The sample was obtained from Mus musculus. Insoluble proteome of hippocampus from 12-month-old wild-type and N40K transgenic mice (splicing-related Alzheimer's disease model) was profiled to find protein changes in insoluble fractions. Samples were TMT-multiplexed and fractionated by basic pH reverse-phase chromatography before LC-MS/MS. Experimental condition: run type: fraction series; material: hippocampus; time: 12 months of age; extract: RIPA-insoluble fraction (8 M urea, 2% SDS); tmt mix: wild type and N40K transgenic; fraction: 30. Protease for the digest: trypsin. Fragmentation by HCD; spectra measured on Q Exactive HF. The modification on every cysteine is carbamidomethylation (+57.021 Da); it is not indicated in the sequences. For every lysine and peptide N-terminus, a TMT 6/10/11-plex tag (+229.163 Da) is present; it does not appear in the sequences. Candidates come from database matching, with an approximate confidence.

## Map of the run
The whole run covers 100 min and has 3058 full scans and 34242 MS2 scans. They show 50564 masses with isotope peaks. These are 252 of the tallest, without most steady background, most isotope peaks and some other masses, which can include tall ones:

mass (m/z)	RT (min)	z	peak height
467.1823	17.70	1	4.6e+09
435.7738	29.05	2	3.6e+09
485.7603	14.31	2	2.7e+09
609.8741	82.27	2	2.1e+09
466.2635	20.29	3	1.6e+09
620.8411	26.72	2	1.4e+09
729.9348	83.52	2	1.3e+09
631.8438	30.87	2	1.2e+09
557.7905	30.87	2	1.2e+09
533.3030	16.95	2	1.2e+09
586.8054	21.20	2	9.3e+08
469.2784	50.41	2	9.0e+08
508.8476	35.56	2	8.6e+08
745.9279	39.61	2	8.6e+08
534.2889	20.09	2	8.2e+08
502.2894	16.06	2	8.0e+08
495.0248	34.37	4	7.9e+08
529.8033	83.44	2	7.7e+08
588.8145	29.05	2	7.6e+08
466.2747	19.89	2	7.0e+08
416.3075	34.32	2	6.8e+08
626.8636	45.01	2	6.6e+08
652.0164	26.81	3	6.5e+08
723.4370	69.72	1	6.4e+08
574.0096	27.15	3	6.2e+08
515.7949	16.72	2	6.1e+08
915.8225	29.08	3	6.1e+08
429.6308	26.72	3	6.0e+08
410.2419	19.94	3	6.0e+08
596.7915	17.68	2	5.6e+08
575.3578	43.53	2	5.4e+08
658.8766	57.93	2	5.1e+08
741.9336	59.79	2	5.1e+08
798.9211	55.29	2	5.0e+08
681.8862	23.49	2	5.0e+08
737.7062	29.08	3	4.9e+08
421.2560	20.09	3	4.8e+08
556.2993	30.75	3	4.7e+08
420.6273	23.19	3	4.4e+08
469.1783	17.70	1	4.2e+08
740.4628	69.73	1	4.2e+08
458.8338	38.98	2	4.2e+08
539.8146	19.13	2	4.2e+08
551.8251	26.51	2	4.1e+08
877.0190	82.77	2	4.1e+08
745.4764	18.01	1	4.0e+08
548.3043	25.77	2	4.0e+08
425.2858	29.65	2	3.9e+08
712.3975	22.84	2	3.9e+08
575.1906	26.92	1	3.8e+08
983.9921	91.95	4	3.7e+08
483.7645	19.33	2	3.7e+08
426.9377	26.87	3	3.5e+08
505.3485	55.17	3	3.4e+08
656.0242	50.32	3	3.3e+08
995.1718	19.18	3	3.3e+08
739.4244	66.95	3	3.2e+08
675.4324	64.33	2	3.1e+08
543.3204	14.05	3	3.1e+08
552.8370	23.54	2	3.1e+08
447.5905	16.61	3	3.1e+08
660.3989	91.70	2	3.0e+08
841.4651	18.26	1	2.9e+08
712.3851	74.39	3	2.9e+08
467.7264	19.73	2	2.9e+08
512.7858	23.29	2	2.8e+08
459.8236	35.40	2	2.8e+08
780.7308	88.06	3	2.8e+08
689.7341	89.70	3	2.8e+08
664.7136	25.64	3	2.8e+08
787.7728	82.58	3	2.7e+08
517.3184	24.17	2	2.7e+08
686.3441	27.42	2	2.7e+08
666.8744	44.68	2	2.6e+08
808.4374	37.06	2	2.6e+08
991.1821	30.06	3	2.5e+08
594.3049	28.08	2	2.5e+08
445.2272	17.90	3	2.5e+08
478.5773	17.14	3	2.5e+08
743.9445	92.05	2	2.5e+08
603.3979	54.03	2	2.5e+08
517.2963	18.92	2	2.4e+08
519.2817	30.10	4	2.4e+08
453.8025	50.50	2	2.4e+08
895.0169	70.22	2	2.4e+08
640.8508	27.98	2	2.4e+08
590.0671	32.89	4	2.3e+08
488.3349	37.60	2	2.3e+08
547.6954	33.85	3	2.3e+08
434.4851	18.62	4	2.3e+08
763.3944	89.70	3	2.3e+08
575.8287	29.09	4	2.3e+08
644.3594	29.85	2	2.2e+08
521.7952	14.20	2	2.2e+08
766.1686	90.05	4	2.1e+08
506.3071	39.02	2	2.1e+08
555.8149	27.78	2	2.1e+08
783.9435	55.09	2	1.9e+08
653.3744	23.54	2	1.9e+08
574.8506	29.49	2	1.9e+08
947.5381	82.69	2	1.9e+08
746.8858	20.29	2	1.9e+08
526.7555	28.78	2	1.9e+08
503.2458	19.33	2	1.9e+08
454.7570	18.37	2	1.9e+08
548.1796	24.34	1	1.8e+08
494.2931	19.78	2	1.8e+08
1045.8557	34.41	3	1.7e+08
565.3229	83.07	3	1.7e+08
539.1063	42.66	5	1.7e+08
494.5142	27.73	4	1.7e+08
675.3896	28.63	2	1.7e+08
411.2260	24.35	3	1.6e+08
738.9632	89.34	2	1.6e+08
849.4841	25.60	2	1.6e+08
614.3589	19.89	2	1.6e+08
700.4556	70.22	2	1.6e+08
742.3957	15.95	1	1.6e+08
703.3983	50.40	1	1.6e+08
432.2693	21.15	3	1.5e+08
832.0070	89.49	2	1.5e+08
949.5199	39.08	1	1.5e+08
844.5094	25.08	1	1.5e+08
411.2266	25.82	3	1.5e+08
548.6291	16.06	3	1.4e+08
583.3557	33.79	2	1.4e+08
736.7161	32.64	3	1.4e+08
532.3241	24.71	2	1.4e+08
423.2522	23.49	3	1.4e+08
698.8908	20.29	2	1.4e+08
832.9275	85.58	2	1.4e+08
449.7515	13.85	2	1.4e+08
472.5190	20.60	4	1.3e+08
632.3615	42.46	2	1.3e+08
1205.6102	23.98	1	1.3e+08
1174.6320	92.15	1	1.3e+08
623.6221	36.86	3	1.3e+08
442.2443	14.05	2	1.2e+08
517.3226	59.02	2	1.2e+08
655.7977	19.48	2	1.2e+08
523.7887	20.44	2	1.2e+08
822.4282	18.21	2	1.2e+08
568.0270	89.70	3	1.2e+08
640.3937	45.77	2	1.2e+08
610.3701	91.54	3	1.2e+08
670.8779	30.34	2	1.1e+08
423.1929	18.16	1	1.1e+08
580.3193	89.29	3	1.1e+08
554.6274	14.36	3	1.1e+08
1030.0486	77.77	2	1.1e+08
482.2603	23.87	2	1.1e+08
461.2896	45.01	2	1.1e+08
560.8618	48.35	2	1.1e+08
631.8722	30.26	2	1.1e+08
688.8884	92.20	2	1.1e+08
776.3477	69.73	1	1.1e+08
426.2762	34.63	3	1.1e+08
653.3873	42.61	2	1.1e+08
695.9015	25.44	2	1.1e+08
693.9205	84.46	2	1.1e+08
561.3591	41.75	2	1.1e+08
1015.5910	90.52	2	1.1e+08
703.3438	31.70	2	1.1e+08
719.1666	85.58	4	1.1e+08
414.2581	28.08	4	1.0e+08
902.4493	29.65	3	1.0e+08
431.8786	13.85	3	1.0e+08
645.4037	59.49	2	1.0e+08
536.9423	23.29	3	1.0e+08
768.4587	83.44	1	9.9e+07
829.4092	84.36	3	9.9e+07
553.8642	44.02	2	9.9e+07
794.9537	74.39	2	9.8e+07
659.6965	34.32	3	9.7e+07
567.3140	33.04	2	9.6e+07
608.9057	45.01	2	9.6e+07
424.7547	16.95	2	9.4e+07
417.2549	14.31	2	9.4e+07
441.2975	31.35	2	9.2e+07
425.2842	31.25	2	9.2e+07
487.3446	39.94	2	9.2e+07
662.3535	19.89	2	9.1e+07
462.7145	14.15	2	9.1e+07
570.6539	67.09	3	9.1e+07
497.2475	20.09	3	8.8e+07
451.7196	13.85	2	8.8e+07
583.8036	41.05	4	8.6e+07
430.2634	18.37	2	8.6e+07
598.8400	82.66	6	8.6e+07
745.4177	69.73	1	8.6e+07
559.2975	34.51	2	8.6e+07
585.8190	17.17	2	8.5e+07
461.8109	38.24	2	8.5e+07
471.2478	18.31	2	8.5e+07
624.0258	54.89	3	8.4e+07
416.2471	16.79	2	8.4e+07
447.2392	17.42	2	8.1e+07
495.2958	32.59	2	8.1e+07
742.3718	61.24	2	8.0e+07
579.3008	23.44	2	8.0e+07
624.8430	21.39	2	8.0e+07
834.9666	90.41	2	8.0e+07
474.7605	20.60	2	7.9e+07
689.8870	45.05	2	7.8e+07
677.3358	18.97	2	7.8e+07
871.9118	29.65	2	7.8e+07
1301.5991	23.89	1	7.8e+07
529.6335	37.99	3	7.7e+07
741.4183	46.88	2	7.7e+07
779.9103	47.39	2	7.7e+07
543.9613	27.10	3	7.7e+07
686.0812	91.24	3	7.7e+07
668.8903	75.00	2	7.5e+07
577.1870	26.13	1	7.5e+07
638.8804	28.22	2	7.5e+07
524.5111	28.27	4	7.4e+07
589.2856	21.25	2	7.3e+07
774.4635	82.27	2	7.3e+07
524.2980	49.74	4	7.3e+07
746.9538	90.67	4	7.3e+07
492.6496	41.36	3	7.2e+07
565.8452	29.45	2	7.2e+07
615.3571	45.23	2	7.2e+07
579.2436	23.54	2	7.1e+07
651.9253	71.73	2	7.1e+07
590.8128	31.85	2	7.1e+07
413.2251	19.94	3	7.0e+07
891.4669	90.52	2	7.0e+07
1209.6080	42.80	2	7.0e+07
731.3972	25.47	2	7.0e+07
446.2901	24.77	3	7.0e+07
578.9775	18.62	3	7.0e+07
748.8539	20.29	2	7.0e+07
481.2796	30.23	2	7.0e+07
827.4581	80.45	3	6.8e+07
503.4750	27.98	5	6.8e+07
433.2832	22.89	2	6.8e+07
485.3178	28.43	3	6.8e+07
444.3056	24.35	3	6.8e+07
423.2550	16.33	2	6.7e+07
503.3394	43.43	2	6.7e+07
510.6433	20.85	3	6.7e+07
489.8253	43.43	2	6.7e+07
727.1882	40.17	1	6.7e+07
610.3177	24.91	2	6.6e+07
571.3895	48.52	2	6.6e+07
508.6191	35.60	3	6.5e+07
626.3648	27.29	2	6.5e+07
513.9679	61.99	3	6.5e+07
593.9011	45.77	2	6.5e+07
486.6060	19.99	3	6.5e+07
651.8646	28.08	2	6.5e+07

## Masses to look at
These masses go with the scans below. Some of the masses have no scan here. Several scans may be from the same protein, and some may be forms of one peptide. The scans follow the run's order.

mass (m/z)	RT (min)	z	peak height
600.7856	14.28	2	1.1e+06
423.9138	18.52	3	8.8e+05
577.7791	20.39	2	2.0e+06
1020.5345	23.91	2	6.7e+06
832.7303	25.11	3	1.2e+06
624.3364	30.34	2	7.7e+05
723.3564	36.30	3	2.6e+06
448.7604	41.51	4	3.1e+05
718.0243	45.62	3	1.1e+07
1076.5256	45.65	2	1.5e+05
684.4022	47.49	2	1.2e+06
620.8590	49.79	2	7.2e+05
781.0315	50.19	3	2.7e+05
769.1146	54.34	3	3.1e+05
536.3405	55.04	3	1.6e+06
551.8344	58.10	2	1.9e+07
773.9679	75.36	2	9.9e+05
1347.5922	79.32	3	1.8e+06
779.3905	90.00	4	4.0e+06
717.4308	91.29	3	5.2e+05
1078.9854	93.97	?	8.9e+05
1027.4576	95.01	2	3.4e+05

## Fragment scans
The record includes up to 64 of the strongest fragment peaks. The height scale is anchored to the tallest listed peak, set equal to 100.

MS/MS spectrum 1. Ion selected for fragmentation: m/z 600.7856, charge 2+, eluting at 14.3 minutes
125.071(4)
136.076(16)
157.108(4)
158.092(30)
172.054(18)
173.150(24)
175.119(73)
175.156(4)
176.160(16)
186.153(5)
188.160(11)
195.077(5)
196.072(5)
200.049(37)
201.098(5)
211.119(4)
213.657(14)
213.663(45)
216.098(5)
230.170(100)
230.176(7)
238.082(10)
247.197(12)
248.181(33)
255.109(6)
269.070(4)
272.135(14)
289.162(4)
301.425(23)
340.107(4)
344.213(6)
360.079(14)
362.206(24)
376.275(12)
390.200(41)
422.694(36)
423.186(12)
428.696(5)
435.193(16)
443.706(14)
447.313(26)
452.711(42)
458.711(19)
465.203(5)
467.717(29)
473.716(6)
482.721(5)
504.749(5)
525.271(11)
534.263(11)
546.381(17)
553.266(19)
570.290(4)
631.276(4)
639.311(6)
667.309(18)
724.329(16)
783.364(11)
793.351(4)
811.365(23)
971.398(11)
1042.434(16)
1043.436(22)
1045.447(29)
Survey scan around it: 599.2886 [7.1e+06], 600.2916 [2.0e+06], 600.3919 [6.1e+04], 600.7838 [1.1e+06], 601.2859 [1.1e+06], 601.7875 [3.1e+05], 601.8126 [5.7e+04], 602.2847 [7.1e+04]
Marked peaks: 175.119 [y1 +R], 289.162 [y2 +N], 534.263 [y5 +GST], 390.200 [b1 +C], 553.266 [b2 +Y], 667.309 [b3 +N], 724.329 [b4 +G], 811.365 [b5 +S], 157.108 [y1-H2O], 158.092 [y1-NH3], 272.135 [y2-NH3], 631.276 [y6-NH3], 793.351 [b5-H2O], 362.206 [a1], 525.271 [a2], 639.311 [a3], 783.364 [a5], 136.076 [imm(Y)], 230.170 [tag ion]
Proposed peptide: CYNGSTNR
How sure: 99%
Next best: none found
Source protein: Cytoplasmic FMR1-interacting protein 1 (Cyfip1, Q7TMB8) (or a close relative)

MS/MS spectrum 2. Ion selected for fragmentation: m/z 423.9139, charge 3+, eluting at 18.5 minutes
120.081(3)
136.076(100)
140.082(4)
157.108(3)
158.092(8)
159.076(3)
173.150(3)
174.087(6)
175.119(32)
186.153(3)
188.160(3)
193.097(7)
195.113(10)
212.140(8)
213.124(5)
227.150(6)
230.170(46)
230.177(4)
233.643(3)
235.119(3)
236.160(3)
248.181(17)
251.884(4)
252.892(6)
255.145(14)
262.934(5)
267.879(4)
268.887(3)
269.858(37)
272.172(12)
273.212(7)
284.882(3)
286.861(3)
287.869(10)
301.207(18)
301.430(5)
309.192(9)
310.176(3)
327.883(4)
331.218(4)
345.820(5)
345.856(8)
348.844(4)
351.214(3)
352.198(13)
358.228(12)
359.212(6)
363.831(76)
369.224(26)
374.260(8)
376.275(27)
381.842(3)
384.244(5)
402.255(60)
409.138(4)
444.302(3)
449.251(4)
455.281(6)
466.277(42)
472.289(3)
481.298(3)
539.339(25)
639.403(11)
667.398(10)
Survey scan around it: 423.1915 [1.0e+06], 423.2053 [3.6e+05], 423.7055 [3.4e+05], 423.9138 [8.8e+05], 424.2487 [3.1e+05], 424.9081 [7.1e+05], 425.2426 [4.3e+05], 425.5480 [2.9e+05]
Marked peaks: 175.119 [y1 +R], 272.172 [y2 +P], 369.224 [y3 +P], 466.277 [y4 +P], 233.643 [y4^2+], 301.207 [b1 +A], 402.255 [b2 +T], 667.398 [b5 +PPA], 157.108 [y1-H2O], 158.092 [y1-NH3], 255.145 [y2-NH3], 351.214 [y3-H2O], 352.198 [y3-NH3], 449.251 [y4-NH3], 384.244 [b2-H2O], 481.298 [b3-H2O], 273.212 [a1], 374.260 [a2], 639.403 [a5], 230.170 [tag ion]
Proposed peptide: ATPPAHPPPR
How sure: 99%
Next best: none found
Source protein: Alpha-tubulin N-acetyltransferase 1 (Atat1, Q8K341)

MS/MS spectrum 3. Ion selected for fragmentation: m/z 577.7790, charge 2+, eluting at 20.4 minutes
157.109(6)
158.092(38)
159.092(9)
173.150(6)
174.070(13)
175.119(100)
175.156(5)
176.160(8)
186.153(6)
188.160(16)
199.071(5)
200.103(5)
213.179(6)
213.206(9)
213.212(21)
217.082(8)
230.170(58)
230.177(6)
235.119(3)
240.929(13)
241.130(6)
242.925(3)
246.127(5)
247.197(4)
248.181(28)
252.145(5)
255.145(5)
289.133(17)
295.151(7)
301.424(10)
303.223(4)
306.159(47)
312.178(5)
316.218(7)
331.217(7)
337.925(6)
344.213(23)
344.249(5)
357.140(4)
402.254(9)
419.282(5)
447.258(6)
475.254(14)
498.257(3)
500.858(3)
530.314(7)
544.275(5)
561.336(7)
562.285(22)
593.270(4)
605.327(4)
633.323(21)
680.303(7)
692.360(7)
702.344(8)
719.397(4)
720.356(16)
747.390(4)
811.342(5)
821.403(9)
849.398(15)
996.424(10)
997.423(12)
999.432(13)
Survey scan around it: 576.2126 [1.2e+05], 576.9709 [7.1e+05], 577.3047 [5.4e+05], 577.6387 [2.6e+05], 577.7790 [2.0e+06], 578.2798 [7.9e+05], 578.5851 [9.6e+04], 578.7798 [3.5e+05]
Marked peaks: 175.119 [y1 +R], 306.159 [y2 +M], 593.270 [y5 +ASE], 680.303 [y6 +S], 811.342 [y7 +M], 344.213 [b1 +N], 475.254 [b2 +M], 562.285 [b3 +S], 633.323 [b4 +A], 720.356 [b5 +S], 849.398 [b6 +E], 157.109 [y1-H2O], 158.092 [y1-NH3], 289.133 [y2-NH3], 544.275 [b3-H2O], 702.344 [b5-H2O], 316.218 [a1], 447.258 [a2], 605.327 [a4], 692.360 [a5], 821.403 [a6], 199.071 [internal SE-H2O], 217.082 [internal SE], 230.170 [tag ion]
Proposed peptide: NMSASEMR
How sure: 99%
Next best: none found
Source protein: Spastin (Spast, Q9QYY8)

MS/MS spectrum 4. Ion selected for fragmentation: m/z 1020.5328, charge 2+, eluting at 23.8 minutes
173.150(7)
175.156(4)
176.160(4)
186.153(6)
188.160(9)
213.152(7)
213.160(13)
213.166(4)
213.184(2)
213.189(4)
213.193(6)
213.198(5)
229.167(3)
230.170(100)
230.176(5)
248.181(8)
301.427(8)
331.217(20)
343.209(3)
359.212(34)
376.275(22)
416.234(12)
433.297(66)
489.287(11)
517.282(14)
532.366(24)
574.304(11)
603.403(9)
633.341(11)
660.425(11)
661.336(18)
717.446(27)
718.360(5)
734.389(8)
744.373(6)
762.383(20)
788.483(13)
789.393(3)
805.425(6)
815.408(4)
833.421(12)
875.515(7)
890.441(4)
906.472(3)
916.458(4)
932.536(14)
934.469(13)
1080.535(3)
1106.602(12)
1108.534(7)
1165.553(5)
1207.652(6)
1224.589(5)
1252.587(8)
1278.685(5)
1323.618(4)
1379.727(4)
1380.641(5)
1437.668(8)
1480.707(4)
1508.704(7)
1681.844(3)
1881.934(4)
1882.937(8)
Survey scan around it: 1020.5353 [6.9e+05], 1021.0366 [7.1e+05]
Marked peaks: 376.275 [y1 +K], 433.297 [y2 +G], 532.366 [y3 +V], 603.403 [y4 +A], 660.425 [y5 +G], 717.446 [y6 +G], 788.483 [y7 +A], 875.515 [y8 +S], 932.536 [y9 +G], 1106.602 [y11 +SS], 1207.652 [y12 +T], 1278.685 [y13 +A], 1379.727 [y14 +T], 1681.844 [y18], 359.212 [b1 +E], 416.234 [b2 +G], 517.282 [b3 +T], 574.304 [b4 +G], 661.336 [b5 +S], 762.383 [b6 +T], 833.421 [b7 +A], 934.469 [b8 +T], 1108.534 [b10 +SS], 1165.553 [b11 +G], 1252.587 [b12 +S], 1323.618 [b13 +A], 1380.641 [b14 +G], 1437.668 [b15 +G], 1508.704 [b16 +A], 744.373 [b6-H2O], 815.408 [b7-H2O], 916.458 [b8-H2O], 331.217 [a1], 489.287 [a3], 633.341 [a5], 734.389 [a6], 805.425 [a7], 906.472 [a8], 1080.535 [a10], 1224.589 [a12], 1480.707 [a16], 230.170 [tag ion]
Proposed peptide: EGTGSTATSSGSAGGAVGK
How sure: 99%
Next best: none found
Source protein: Eukaryotic translation initiation factor 3 subunit H (Eif3h, Q91WK2)

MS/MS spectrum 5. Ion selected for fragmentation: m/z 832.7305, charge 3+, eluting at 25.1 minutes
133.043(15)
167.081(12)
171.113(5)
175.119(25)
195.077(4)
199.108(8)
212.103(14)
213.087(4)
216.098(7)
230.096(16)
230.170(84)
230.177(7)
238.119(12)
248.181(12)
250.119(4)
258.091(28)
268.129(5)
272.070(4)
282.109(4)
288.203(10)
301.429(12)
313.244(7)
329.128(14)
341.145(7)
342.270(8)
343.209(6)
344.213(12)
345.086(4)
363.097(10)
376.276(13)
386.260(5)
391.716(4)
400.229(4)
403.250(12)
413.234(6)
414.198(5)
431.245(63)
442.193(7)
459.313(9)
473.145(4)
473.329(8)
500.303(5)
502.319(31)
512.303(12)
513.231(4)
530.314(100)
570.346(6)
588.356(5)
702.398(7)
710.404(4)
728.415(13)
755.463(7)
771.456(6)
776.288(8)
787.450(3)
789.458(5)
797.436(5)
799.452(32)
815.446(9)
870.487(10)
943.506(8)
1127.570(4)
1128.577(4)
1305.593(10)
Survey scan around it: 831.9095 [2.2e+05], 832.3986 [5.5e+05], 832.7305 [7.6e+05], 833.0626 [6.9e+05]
Marked peaks: 376.276 [y1 +K], 344.213 [b1 +N], 431.245 [b2 +S], 530.314 [b3 +V], 728.415 [b5 +PT], 815.446 [b6 +S], 943.506 [b7 +Q], 1305.593 [b10 +CSD], 459.313 [y2-CH4SO], 588.356 [y3-CH4SO], 702.398 [y4-CH4SO], 799.452 [y5-CH4SO], 870.487 [y6-CH4SO], 1127.570 [y8-CH4SO], 413.234 [b2-H2O], 512.303 [b3-H2O], 710.404 [b5-H2O], 797.436 [b6-H2O], 403.250 [a2], 502.319 [a3], 787.450 [a6], 329.128 [internal PCA], 341.145 [internal PNE], 345.086 [internal CSD-H2O], 363.097 [internal CSD], 414.198 [internal PTSQ], 133.043 [imm(C(cam))], 230.170 [tag ion], 1128.577 [y8-CH4SO M+1]
Proposed peptide: NSVPTSQCSDPCAPNEM[Oxidation]K
How sure: 90%
Next best: none found
Source protein: Metabotropic glutamate receptor 3 (Grm3, Q9QYS2)

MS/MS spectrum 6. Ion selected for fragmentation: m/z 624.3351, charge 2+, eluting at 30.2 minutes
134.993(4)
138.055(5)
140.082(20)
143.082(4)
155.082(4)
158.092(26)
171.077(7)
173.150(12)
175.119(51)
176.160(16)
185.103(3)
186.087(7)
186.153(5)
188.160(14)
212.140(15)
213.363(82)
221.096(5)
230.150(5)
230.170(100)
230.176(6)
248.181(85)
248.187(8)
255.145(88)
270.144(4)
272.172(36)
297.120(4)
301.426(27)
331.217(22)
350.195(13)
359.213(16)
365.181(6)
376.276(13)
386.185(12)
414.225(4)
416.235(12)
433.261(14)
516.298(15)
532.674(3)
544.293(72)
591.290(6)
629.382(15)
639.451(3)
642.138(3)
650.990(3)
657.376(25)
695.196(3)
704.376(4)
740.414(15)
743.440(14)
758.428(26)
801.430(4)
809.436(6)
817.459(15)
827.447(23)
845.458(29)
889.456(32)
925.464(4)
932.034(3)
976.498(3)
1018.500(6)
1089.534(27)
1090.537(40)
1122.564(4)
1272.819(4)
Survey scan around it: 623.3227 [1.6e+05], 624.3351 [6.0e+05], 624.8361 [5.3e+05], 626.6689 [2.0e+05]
Marked peaks: 175.119 [y1 +R], 272.172 [y2 +P], 591.290 [y5 +TSM], 704.376 [y6 +L], 889.456 [y8 +GQ], 359.213 [b1 +E], 416.235 [b2 +G], 544.293 [b3 +Q], 657.376 [b4 +L], 758.428 [b5 +T], 845.458 [b6 +S], 976.498 [b7 +M], 158.092 [y1-NH3], 255.145 [y2-NH3], 386.185 [y3-NH3], 740.414 [b5-H2O], 827.447 [b6-H2O], 331.217 [a1], 516.298 [a3], 629.382 [a4], 817.459 [a6], 186.087 [internal GQ], 230.170 [tag ion]
Proposed peptide: EGQLTSMPR
How sure: 99%
Next best: none found
Source protein: Lysosomal-trafficking regulator (Lyst, P97412)

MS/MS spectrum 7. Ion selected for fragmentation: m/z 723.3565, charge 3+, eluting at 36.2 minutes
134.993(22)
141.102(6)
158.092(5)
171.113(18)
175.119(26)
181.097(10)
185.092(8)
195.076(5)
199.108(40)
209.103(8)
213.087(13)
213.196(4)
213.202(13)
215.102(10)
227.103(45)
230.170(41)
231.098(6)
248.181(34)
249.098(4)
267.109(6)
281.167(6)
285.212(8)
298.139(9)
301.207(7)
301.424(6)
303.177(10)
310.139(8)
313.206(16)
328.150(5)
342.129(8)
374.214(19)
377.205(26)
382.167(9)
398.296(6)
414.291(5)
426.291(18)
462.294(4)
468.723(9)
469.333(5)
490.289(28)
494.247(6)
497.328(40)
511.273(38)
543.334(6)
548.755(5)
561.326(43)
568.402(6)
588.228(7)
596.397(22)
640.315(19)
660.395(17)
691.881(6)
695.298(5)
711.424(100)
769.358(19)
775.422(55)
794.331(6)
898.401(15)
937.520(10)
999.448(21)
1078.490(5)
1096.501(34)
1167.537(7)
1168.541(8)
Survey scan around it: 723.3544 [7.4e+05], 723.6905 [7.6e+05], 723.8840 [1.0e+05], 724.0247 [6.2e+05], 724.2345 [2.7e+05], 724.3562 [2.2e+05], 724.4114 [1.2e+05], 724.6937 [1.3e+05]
Marked peaks: 175.119 [y1 +R], 303.177 [y2 +Q], 374.214 [y3 +A], 511.273 [y4 +H], 640.315 [y5 +E], 769.358 [y6 +E], 898.401 [y7 +E], 999.448 [y8 +T], 1096.501 [y9 +P], 548.755 [y9^2+], 1167.537 [y10 +A], 377.205 [b1 +M[Oxidation]], 490.289 [b2 +L], 561.326 [b3 +A], 660.395 [b4 +V], 775.422 [b5 +D], 158.092 [y1-NH3], 494.247 [y4-NH3], 1078.490 [y9-H2O], 426.291 [b2-CH4SO], 497.328 [b3-CH4SO], 596.397 [b4-CH4SO], 711.424 [b5-CH4SO], 937.520 [b7-CH4SO], 462.294 [a2], 298.139 [internal PEA], 310.139 [internal PTE-H2O], 328.150 [internal PTE], 342.129 [internal DPE], 230.170 [tag ion], 1168.541 [y10 M+1]
Proposed peptide: M[Oxidation]LAVDPEAPTEEEHAQR
How sure: 99%
Next best: none found
Source protein: Inositol-trisphosphate 3-kinase A (Itpka, Q8R071)

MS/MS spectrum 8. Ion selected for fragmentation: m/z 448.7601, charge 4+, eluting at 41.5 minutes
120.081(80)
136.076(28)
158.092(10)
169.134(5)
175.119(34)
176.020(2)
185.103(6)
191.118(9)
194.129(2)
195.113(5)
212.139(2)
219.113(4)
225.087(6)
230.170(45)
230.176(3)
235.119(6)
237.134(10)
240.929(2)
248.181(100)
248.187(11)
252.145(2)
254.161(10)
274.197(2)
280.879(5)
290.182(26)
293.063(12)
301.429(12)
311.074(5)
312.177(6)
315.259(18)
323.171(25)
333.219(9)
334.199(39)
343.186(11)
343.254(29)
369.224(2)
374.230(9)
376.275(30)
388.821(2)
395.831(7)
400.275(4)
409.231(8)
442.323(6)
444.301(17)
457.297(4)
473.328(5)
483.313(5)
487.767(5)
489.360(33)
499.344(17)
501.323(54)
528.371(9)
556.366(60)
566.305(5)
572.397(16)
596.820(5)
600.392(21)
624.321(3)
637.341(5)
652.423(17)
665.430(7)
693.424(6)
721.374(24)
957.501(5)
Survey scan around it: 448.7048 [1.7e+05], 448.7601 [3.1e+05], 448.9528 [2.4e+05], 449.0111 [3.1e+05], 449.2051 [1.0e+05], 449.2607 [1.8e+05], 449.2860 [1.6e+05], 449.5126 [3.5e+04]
Marked peaks: 175.119 [y1 +R], 312.177 [y2 +H], 409.231 [y3 +P], 624.321 [y6 +SAG], 721.374 [y7 +P], 487.767 [y9^2+ +PR], 596.820 [y11^2+ +FA], 343.254 [b1 +L], 444.301 [b2 +T], 501.323 [b3 +G], 600.392 [b4 +V], 158.092 [y1-NH3], 957.501 [y9-NH3], 483.313 [b3-H2O], 315.259 [a1], 473.328 [a3], 572.397 [a4], 566.305 [internal PRPSAG], 120.081 [imm(F)], 230.170 [tag ion]
Proposed peptide: LTGVFAPRPSAGPHR
How sure: 99%
Next best: none found
Source protein: 40S ribosomal protein S4 (Rps4l, Q3V1Z5)

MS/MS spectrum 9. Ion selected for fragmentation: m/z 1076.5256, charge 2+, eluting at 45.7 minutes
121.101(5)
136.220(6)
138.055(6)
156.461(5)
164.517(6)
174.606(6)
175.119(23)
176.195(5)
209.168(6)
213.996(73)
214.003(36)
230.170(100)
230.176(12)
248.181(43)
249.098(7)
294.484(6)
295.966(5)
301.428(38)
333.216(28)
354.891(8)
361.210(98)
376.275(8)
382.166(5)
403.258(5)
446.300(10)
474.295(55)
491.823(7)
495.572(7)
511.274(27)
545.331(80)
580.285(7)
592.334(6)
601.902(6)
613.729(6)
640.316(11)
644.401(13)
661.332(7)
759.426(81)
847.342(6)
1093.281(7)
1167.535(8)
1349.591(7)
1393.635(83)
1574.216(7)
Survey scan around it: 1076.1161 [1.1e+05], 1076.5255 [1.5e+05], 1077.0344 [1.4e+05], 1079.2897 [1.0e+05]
Relative to scan 7, the neutral mass is about 16.01 Da lighter. Shared peaks include scan 7's y1, y4, y5 and y10. Moved by the same mass: that scan's b5 to 759.426.
Marked peaks: 175.119 [y1 +R], 511.274 [y4 +HAQ], 640.316 [y5 +E], 1167.535 [y10], 1393.635 [y12 +PE], 361.210 [b1 +M], 474.295 [b2 +L], 545.331 [b3 +A], 644.401 [b4 +V], 759.426 [b5 +D], 333.216 [a1], 446.300 [a2], 230.170 [tag ion]
Proposed peptide: MLAVDPEAPTEEEHAQR
How sure: 90%
Next best: none found
Source protein: Inositol-trisphosphate 3-kinase A (Itpka, Q8R071)

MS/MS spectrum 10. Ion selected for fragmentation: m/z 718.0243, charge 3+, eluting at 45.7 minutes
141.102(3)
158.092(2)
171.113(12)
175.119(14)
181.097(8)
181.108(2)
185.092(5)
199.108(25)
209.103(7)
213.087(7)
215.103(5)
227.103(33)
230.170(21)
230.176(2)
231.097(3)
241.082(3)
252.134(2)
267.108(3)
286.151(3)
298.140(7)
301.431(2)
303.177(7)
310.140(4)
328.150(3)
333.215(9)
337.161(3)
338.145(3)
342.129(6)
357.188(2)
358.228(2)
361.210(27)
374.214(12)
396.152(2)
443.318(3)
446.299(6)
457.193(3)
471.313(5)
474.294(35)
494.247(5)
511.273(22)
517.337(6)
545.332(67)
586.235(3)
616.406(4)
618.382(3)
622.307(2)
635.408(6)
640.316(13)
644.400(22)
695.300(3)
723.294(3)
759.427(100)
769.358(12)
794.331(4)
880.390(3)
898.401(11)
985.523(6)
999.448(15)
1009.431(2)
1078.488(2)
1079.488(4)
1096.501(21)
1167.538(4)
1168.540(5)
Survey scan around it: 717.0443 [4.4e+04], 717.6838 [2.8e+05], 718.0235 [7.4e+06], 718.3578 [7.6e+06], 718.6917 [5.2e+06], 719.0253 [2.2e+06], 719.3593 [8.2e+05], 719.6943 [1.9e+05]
The same neutral mass as scan 9, in a different charge state and at about the same time. Shared peaks include that scan's b2, b3, b4, b5, y1, y4, y5 and y10.
Marked peaks: 175.119 [y1 +R], 303.177 [y2 +Q], 374.214 [y3 +A], 511.273 [y4 +H], 640.316 [y5 +E], 769.358 [y6 +E], 898.401 [y7 +E], 999.448 [y8 +T], 1096.501 [y9 +P], 1167.538 [y10 +A], 361.210 [b1 +M], 474.294 [b2 +L], 545.332 [b3 +A], 644.400 [b4 +V], 759.427 [b5 +D], 985.523 [b7 +PE], 158.092 [y1-NH3], 286.151 [y2-NH3], 357.188 [y3-NH3], 494.247 [y4-NH3], 622.307 [y5-H2O], 880.390 [y7-H2O], 1078.488 [y9-H2O], 333.215 [a1], 446.299 [a2], 517.337 [a3], 616.406 [a4], 171.113 [internal AV], 181.097 [internal PT-H2O], 181.108 [internal HA-CO], 185.092 [internal DP-CO], 199.108 [internal PT], 209.103 [internal HA], 213.087 [internal DP], 215.103 [internal VD], 227.103 [internal PE], 231.097 [internal TE], 267.108 [internal EH], 298.140 [internal PEA], 310.140 [internal PTE-H2O], 328.150 [internal PTE], 337.161 [internal HAQ], 338.145 [internal EHA], 342.129 [internal DPE], 396.152 [internal EEH], 457.193 [internal PTEE], 586.235 [internal PTEEE], 723.294 [internal PTEEEH], 230.170 [tag ion], 1168.540 [y10 M+1]
Proposed peptide: MLAVDPEAPTEEEHAQR
How sure: 99%
Next best: none found
Source protein: Inositol-trisphosphate 3-kinase A (Itpka, Q8R071)

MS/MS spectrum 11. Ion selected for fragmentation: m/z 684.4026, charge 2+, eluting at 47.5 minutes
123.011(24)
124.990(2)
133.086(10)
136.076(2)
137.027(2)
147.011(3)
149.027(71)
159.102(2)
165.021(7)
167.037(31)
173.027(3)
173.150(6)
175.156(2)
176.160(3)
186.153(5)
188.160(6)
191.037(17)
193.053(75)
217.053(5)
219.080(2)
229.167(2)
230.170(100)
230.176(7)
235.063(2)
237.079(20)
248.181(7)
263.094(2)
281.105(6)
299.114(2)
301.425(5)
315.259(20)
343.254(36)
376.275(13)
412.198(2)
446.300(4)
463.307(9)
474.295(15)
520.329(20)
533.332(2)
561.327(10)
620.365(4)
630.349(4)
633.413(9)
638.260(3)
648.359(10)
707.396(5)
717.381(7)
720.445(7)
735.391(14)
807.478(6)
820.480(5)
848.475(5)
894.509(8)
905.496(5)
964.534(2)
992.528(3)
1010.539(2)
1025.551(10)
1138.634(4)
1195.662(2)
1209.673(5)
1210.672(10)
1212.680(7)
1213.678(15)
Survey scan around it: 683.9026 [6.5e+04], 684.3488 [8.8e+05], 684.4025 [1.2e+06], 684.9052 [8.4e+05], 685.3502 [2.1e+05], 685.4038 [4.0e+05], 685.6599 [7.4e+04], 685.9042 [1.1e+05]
Marked peaks: 376.275 [y1 +K], 463.307 [y2 +S], 520.329 [y3 +G], 633.413 [y4 +L], 720.445 [y5 +S], 807.478 [y6 +S], 894.509 [y7 +S], 1025.551 [y8 +M], 343.254 [b1 +L], 474.295 [b2 +M], 561.327 [b3 +S], 648.359 [b4 +S], 735.391 [b5 +S], 848.475 [b6 +L], 905.496 [b7 +G], 992.528 [b8 +S], 630.349 [b4-H2O], 717.381 [b5-H2O], 315.259 [a1], 446.300 [a2], 533.332 [a3], 620.365 [a4], 707.396 [a5], 820.480 [a6], 964.534 [a8], 230.170 [tag ion]
Proposed peptide: LMSSSLGSK
How sure: 99%
Next best: none found
Source protein: CLIP-associating protein 1 (Clasp1, Q80TV8)

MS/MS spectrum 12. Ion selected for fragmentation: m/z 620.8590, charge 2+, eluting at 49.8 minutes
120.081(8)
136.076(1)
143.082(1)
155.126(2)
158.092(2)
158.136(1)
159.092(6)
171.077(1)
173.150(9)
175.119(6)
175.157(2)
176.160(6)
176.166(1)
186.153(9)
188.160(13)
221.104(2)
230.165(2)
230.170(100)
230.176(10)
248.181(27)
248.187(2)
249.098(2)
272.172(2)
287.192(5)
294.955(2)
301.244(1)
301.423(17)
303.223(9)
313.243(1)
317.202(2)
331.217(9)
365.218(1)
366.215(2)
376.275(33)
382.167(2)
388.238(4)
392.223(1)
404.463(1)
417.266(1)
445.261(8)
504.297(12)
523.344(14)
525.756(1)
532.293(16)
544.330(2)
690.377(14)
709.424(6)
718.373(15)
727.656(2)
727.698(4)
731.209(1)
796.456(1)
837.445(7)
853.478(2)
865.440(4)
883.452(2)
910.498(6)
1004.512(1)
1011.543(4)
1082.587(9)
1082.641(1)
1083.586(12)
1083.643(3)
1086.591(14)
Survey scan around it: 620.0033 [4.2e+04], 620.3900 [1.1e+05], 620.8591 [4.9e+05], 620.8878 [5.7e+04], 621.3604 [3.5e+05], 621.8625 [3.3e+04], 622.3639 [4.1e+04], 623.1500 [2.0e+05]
Marked peaks: 376.275 [y1 +K], 523.344 [y2 +F], 709.424 [y3 +W], 796.456 [y4 +S], 853.478 [y5 +G], 910.498 [y6 +G], 331.217 [b1 +T], 388.238 [b2 +G], 445.261 [b3 +G], 532.293 [b4 +S], 718.373 [b5 +W], 865.440 [b6 +F], 303.223 [a1], 417.266 [a3], 504.297 [a4], 690.377 [a5], 837.445 [a6], 120.081 [imm(F)], 159.092 [imm(W)], 230.170 [tag ion]
Proposed peptide: TGGSWFK
How sure: 99%
Next best: none found
Source protein: Sodium/potassium-transporting ATPase subunit beta-1 (Atp1b1, P14094)

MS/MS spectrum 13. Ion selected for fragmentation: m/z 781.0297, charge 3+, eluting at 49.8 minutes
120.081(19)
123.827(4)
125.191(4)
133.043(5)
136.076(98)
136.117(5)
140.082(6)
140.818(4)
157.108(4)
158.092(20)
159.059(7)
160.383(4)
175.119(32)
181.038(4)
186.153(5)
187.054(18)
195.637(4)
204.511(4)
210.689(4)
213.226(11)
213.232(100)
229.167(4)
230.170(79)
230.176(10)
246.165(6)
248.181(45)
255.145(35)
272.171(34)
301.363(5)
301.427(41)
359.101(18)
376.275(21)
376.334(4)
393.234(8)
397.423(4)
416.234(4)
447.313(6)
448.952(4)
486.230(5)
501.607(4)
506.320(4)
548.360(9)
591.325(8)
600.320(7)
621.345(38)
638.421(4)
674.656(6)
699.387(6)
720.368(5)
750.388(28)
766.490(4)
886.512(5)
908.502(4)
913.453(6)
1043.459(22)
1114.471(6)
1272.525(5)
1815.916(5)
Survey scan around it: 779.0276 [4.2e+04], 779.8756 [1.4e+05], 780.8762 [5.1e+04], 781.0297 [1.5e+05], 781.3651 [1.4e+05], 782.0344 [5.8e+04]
Marked peaks: 175.119 [y1 +R], 272.171 [y2 +P], 591.325 [y5 +GYV], 720.368 [y6 +E], 1043.459 [y8 +YC], 1272.525 [y10 +ND], 393.234 [b1 +Y], 506.320 [b2 +I], 621.345 [b3 +D], 750.388 [b4 +E], 913.453 [b5 +Y], 157.108 [y1-H2O], 158.092 [y1-NH3], 255.145 [y2-NH3], 133.043 [imm(C(cam))], 136.076 [imm(Y)], 230.170 [tag ion]
Proposed peptide: YIDEYRNDYCEGYVPR
How sure: 99%
Next best: none found
Source protein: Dual specificity protein kinase CLK4 (Clk4, O35493)

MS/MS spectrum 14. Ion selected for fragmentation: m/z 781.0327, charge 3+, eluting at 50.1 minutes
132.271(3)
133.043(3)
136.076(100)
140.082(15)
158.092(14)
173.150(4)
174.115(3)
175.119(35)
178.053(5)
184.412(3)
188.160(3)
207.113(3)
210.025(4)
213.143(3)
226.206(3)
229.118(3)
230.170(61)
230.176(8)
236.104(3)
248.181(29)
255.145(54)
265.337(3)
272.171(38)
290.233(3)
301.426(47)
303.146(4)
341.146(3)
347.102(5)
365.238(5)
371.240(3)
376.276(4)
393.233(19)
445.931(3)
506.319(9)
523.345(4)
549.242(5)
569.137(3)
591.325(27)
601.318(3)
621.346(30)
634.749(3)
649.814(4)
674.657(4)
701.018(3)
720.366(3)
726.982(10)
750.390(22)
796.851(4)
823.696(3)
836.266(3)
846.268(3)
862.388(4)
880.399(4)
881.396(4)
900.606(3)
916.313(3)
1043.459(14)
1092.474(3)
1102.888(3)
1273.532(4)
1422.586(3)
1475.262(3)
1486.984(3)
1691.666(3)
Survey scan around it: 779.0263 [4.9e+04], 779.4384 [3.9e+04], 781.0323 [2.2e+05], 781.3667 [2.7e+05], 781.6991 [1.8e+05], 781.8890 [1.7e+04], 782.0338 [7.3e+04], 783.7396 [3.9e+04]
Same precursor as scan 13 and at about the same time. Shared peaks include scan 13's b2, b3, b4, y1, y2, y5, y6 and y8.
Marked peaks: 175.119 [y1 +R], 272.171 [y2 +P], 371.240 [y3 +V], 591.325 [y5 +GY], 720.366 [y6 +E], 880.399 [y7 +C], 1043.459 [y8 +Y], 393.233 [b1 +Y], 506.319 [b2 +I], 621.346 [b3 +D], 750.390 [b4 +E], 649.814 [b8^2+], 158.092 [y1-NH3], 255.145 [y2-NH3], 862.388 [y7-H2O], 365.238 [a1], 229.118 [internal ID], 347.102 [internal CEG], 549.242 [internal YRND], 133.043 [imm(C(cam))], 136.076 [imm(Y)], 230.170 [tag ion]
Proposed peptide: YIDEYRNDYCEGYVPR
How sure: 99%
Next best: none found
Source protein: Dual specificity protein kinase CLK4 (Clk4, O35493)

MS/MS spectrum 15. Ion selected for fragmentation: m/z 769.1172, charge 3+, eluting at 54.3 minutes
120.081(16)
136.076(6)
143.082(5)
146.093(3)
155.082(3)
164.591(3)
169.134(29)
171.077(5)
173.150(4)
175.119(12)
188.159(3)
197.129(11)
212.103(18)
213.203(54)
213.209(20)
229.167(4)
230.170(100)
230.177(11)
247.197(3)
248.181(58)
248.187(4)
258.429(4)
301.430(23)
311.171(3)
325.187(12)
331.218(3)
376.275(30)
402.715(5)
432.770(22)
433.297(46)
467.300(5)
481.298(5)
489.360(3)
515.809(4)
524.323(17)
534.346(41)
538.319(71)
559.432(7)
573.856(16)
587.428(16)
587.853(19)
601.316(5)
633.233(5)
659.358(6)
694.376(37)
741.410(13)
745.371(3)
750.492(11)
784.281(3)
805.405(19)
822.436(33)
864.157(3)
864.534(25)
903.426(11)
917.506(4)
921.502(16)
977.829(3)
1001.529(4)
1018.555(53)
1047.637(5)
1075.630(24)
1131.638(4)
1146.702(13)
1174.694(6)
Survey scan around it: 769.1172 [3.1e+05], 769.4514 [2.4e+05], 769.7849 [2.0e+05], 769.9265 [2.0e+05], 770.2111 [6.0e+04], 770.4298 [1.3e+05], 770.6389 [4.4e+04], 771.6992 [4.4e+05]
Marked peaks: 376.275 [y1 +K], 433.297 [y2 +G], 534.346 [y3 +T], 694.376 [y4 +C], 822.436 [y5 +Q], 921.502 [y6 +V], 1018.555 [y7 +P], 1131.638 [y8 +L], 587.428 [b1 +K], 750.492 [b2 +Y], 864.534 [b3 +N], 432.770 [b3^2+], 481.298 [b4^2+ +P], 1075.630 [b5 +N], 538.319 [b5^2+], 1174.694 [b6 +V], 587.853 [b6^2+], 805.405 [y5-NH3], 402.715 [y5-H2O^2+], 1001.529 [y7-NH3], 559.432 [a1], 1047.637 [a5], 1146.702 [a6], 169.134 [internal PV-CO], 197.129 [internal PV], 212.103 [internal NP], 311.171 [internal PNV], 325.187 [internal PVQ], 136.076 [imm(Y)], 230.170 [tag ion]
Proposed peptide: KYNPNVLPVQCTGK
How sure: 99%
Next best: none found
Source protein: Sodium/potassium-transporting ATPase subunit beta-1 (Atp1b1, P14094)

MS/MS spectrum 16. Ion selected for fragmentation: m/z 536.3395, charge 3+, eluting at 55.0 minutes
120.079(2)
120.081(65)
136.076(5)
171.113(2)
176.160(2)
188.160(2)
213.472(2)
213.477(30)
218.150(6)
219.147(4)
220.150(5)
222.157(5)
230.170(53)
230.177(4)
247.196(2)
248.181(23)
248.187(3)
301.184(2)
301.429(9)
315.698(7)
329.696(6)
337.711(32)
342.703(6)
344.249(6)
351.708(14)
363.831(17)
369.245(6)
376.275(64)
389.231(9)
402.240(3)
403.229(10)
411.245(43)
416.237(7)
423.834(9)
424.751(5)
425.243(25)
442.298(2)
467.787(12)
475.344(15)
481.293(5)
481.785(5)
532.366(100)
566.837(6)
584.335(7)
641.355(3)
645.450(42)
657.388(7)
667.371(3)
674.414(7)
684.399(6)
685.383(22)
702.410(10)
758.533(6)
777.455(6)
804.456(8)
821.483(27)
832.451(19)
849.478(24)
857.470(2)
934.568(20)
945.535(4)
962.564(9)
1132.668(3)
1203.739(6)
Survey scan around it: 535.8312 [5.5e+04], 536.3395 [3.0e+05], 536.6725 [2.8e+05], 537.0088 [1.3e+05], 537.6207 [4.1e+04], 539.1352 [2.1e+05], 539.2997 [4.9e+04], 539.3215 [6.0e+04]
Marked peaks: 376.275 [y1 +K], 475.344 [y2 +V], 532.366 [y3 +G], 645.450 [y4 +I], 758.533 [y5 +I], 301.184 [b3^2+ +RTN], 702.410 [b4 +T], 351.708 [b4^2+], 849.478 [b5 +F], 425.243 [b5^2+], 962.564 [b6 +I], 481.785 [b6^2+], 1132.668 [b8 +IG], 566.837 [b8^2+], 1203.739 [y9-H2O], 584.335 [b3-NH3], 684.399 [b4-H2O], 685.383 [b4-NH3], 342.703 [b4-H2O^2+], 832.451 [b5-NH3], 416.237 [b5-H2O^2+], 945.535 [b6-NH3], 674.414 [a4], 821.483 [a5], 934.568 [a6], 171.113 [internal IG], 120.081 [imm(F)], 230.170 [tag ion]
Proposed peptide: RTNTFIIGVK
How sure: 99%
Next best: none found
Source protein: Glutathione hydrolase 7 (Ggt7, Q99JP7)

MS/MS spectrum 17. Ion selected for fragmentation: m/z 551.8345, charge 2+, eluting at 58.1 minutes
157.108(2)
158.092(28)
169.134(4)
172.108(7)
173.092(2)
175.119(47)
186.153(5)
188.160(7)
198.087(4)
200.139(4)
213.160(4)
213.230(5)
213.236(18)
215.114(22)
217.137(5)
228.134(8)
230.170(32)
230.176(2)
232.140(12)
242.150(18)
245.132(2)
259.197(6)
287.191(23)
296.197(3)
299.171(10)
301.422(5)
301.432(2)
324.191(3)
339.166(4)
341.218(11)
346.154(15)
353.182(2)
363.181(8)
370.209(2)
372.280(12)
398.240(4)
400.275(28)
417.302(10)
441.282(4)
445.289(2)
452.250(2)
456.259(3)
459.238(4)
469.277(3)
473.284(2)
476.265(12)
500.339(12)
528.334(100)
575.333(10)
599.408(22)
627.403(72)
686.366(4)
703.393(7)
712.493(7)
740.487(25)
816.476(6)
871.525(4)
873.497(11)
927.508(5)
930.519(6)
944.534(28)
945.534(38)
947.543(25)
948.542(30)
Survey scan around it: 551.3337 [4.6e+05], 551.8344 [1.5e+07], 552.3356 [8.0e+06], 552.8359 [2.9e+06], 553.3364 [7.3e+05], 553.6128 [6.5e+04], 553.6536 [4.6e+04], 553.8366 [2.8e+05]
Marked peaks: 175.119 [y1 +R], 232.140 [y2 +G], 363.181 [y3 +M], 476.265 [y4 +L], 575.333 [y5 +V], 703.393 [y6 +Q], 816.476 [y7 +L], 287.191 [b1 +G], 400.275 [b2 +L], 528.334 [b3 +Q], 627.403 [b4 +V], 740.487 [b5 +L], 871.525 [b6 +M], 157.108 [y1-H2O], 158.092 [y1-NH3], 215.114 [y2-NH3], 346.154 [y3-NH3], 459.238 [y4-NH3], 686.366 [y6-NH3], 259.197 [a1], 372.280 [a2], 500.339 [a3], 599.408 [a4], 712.493 [a5], 200.139 [internal QV-CO], 213.160 [internal VL], 217.137 [internal LM-CO], 228.134 [internal QV], 242.150 [internal LQ], 245.132 [internal LM], 341.218 [internal LQV], 230.170 [tag ion]
Proposed peptide: GLQVLMGR
How sure: 99%
Next best: none found
Source protein: Cytoplasmic FMR1-interacting protein 1 (Cyfip1, Q7TMB8) (or a close relative)

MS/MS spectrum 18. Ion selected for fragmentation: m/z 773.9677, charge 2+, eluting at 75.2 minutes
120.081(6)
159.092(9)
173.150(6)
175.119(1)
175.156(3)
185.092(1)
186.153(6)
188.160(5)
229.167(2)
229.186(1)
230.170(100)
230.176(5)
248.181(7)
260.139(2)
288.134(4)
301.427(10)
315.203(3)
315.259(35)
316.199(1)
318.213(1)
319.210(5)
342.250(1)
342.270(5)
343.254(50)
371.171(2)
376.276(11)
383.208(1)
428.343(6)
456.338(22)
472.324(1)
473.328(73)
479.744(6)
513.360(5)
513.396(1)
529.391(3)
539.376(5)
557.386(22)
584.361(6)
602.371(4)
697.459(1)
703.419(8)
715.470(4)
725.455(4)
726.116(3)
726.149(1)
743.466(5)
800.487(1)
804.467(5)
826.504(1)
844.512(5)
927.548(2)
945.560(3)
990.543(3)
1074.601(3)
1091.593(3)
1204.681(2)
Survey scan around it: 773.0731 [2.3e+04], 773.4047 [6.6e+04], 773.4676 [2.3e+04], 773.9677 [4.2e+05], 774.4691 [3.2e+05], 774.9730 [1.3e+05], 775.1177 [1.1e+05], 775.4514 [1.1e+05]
Marked peaks: 376.276 [y1 +K], 473.328 [y2 +P], 602.371 [y3 +E], 703.419 [y4 +T], 804.467 [y5 +T], 990.543 [y6 +W], 1091.593 [y7 +T], 1204.681 [y8 +I], 343.254 [b1 +I], 456.338 [b2 +I], 557.386 [b3 +T], 743.466 [b4 +W], 844.512 [b5 +T], 945.560 [b6 +T], 1074.601 [b7 +E], 584.361 [y3-H2O], 539.376 [b3-H2O], 725.455 [b4-H2O], 826.504 [b5-H2O], 927.548 [b6-H2O], 315.259 [a1], 428.343 [a2], 529.391 [a3], 715.470 [a4], 260.139 [internal TW-CO], 288.134 [internal TW], 159.092 [imm(W)], 230.170 [tag ion]
Proposed peptide: IITWTTEPK
How sure: 99%
Next best: none found
Source protein: CLIP-associating protein 1 (Clasp1, Q80TV8)

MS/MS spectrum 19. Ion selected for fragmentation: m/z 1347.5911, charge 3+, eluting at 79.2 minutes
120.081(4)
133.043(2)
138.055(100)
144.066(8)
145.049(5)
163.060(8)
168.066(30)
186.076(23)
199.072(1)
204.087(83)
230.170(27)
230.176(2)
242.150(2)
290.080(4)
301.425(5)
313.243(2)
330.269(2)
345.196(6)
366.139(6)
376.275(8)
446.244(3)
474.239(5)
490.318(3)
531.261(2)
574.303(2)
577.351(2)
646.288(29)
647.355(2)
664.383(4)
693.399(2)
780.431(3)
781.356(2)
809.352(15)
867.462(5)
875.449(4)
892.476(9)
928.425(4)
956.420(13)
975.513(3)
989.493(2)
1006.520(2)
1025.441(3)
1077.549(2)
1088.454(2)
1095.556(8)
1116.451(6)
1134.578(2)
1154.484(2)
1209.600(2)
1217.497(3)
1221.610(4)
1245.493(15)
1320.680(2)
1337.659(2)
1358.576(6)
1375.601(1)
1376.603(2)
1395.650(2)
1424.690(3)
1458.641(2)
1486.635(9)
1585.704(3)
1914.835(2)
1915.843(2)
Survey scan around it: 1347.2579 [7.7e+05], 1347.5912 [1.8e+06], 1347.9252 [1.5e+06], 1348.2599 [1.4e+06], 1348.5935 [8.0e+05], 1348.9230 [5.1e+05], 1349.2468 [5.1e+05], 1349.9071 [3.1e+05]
Marked peaks: none
Proposed peptide: no reliable match

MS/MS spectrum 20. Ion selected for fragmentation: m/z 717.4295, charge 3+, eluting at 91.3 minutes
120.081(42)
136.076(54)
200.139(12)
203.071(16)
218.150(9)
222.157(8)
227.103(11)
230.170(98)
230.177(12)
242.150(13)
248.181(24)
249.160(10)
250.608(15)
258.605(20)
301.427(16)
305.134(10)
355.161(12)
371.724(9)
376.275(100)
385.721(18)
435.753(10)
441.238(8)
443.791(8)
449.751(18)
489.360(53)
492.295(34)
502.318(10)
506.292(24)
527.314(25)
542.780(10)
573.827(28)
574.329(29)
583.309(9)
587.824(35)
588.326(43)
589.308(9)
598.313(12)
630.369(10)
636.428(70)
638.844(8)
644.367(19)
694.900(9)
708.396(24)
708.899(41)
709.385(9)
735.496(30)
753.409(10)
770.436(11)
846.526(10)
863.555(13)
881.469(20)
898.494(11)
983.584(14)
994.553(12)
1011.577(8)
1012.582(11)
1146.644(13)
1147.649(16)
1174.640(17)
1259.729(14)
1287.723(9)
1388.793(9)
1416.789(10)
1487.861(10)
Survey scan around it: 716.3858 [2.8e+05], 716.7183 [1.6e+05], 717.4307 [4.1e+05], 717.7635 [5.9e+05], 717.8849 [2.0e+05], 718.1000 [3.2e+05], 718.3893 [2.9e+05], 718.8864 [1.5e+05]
Marked peaks: 376.275 [y1 +K], 489.360 [y2 +L], 636.428 [y3 +F], 735.496 [y4 +V], 863.555 [y5 +Q], 770.436 [b5], 385.721 [b5^2+], 898.494 [b6 +Q], 449.751 [b6^2+], 1011.577 [b7 +L], 506.292 [b7^2+], 1174.640 [b8 +Y], 587.824 [b8^2+], 1287.723 [b9 +I], 644.367 [b9^2+], 708.396 [b10^2+ +Q], 846.526 [y5-NH3], 527.314 [b3-NH3], 753.409 [b5-NH3], 881.469 [b6-NH3], 441.238 [b6-NH3^2+], 994.553 [b7-NH3], 983.584 [a7], 1146.644 [a8], 1259.729 [a9], 227.103 [internal PE], 242.150 [internal QL], 355.161 [internal PEQ], 120.081 [imm(F)], 136.076 [imm(Y)], 230.170 [tag ion], 588.326 [b8^2+ M+1], 708.899 [b10^2+ M+1], 1147.649 [a8 M+1]
Proposed peptide: GTRPEQLYIQVFLK
How sure: 99%
Next best: none found
Source protein: ER membrane protein complex subunit 1 (Emc1, Q8C7X2)

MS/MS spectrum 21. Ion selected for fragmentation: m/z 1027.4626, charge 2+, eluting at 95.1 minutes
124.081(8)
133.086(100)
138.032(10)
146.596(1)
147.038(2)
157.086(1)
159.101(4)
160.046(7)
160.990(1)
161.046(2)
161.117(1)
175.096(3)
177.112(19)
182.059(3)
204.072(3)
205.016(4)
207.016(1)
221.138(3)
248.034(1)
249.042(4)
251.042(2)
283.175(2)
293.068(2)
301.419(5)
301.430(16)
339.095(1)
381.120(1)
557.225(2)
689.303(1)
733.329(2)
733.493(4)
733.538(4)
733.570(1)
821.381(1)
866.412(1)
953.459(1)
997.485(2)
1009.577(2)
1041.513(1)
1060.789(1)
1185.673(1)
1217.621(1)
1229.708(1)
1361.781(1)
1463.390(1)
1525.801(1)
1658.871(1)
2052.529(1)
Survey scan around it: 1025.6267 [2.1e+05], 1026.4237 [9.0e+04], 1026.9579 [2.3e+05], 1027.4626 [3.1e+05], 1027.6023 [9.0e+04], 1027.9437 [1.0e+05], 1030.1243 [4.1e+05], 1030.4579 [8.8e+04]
Marked peaks: none
Proposed peptide: not identified

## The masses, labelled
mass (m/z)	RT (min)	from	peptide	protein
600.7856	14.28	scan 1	CYNGSTNR	Cyfip1 (or a close relative)
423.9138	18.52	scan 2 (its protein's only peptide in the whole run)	ATPPAHPPPR	Atat1 (rests on one peptide)
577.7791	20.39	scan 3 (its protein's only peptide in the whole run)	NMSASEMR	Spast (rests on one peptide)
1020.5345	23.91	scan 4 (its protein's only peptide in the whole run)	EGTGSTATSSGSAGGAVGK	Eif3h (rests on one peptide)
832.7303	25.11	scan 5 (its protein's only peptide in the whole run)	NSVPTSQCSDPCAPNEM[Oxidation]K	Grm3 (rests on one peptide)
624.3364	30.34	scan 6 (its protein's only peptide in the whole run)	EGQLTSMPR	Lyst (rests on one peptide)
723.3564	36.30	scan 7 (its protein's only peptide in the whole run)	M[Oxidation]LAVDPEAPTEEEHAQR	Itpka (rests on one peptide)
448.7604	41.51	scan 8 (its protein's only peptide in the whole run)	LTGVFAPRPSAGPHR	Rps4l (rests on one peptide)
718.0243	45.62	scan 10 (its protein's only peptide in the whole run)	MLAVDPEAPTEEEHAQR	Itpka (rests on one peptide)
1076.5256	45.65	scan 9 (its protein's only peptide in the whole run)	MLAVDPEAPTEEEHAQR	Itpka (rests on one peptide)
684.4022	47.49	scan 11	LMSSSLGSK	Clasp1
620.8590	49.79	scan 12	TGGSWFK	Atp1b1
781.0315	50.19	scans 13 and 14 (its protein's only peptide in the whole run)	YIDEYRNDYCEGYVPR	Clk4 (rests on one peptide)
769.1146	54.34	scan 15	KYNPNVLPVQCTGK	Atp1b1
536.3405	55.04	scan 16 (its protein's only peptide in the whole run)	RTNTFIIGVK	Ggt7 (rests on one peptide)
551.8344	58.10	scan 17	GLQVLMGR	Cyfip1 (or a close relative)
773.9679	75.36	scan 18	IITWTTEPK	Clasp1
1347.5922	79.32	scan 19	no label	-
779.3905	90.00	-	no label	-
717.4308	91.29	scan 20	GTRPEQLYIQVFLK	Emc1
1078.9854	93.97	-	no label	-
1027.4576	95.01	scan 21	no label	-

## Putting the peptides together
- Scans 1 and 17: 2 peptides of Cytoplasmic FMR1-interacting protein 1 (Cyfip1, Q7TMB8). These scans cover residues 460-467 and 856-863 of its 1253 residues. Each could also come from a close relative.
- Scans 11 and 18: 2 peptides of CLIP-associating protein 1 (Clasp1, Q80TV8). These scans cover residues 278-286 and 1024-1032 of its 1535 residues.
- Scans 12 and 15: 2 peptides of Sodium/potassium-transporting ATPase subunit beta-1 (Atp1b1, P14094). These scans cover residues 28-34 and 204-217 of its 304 residues.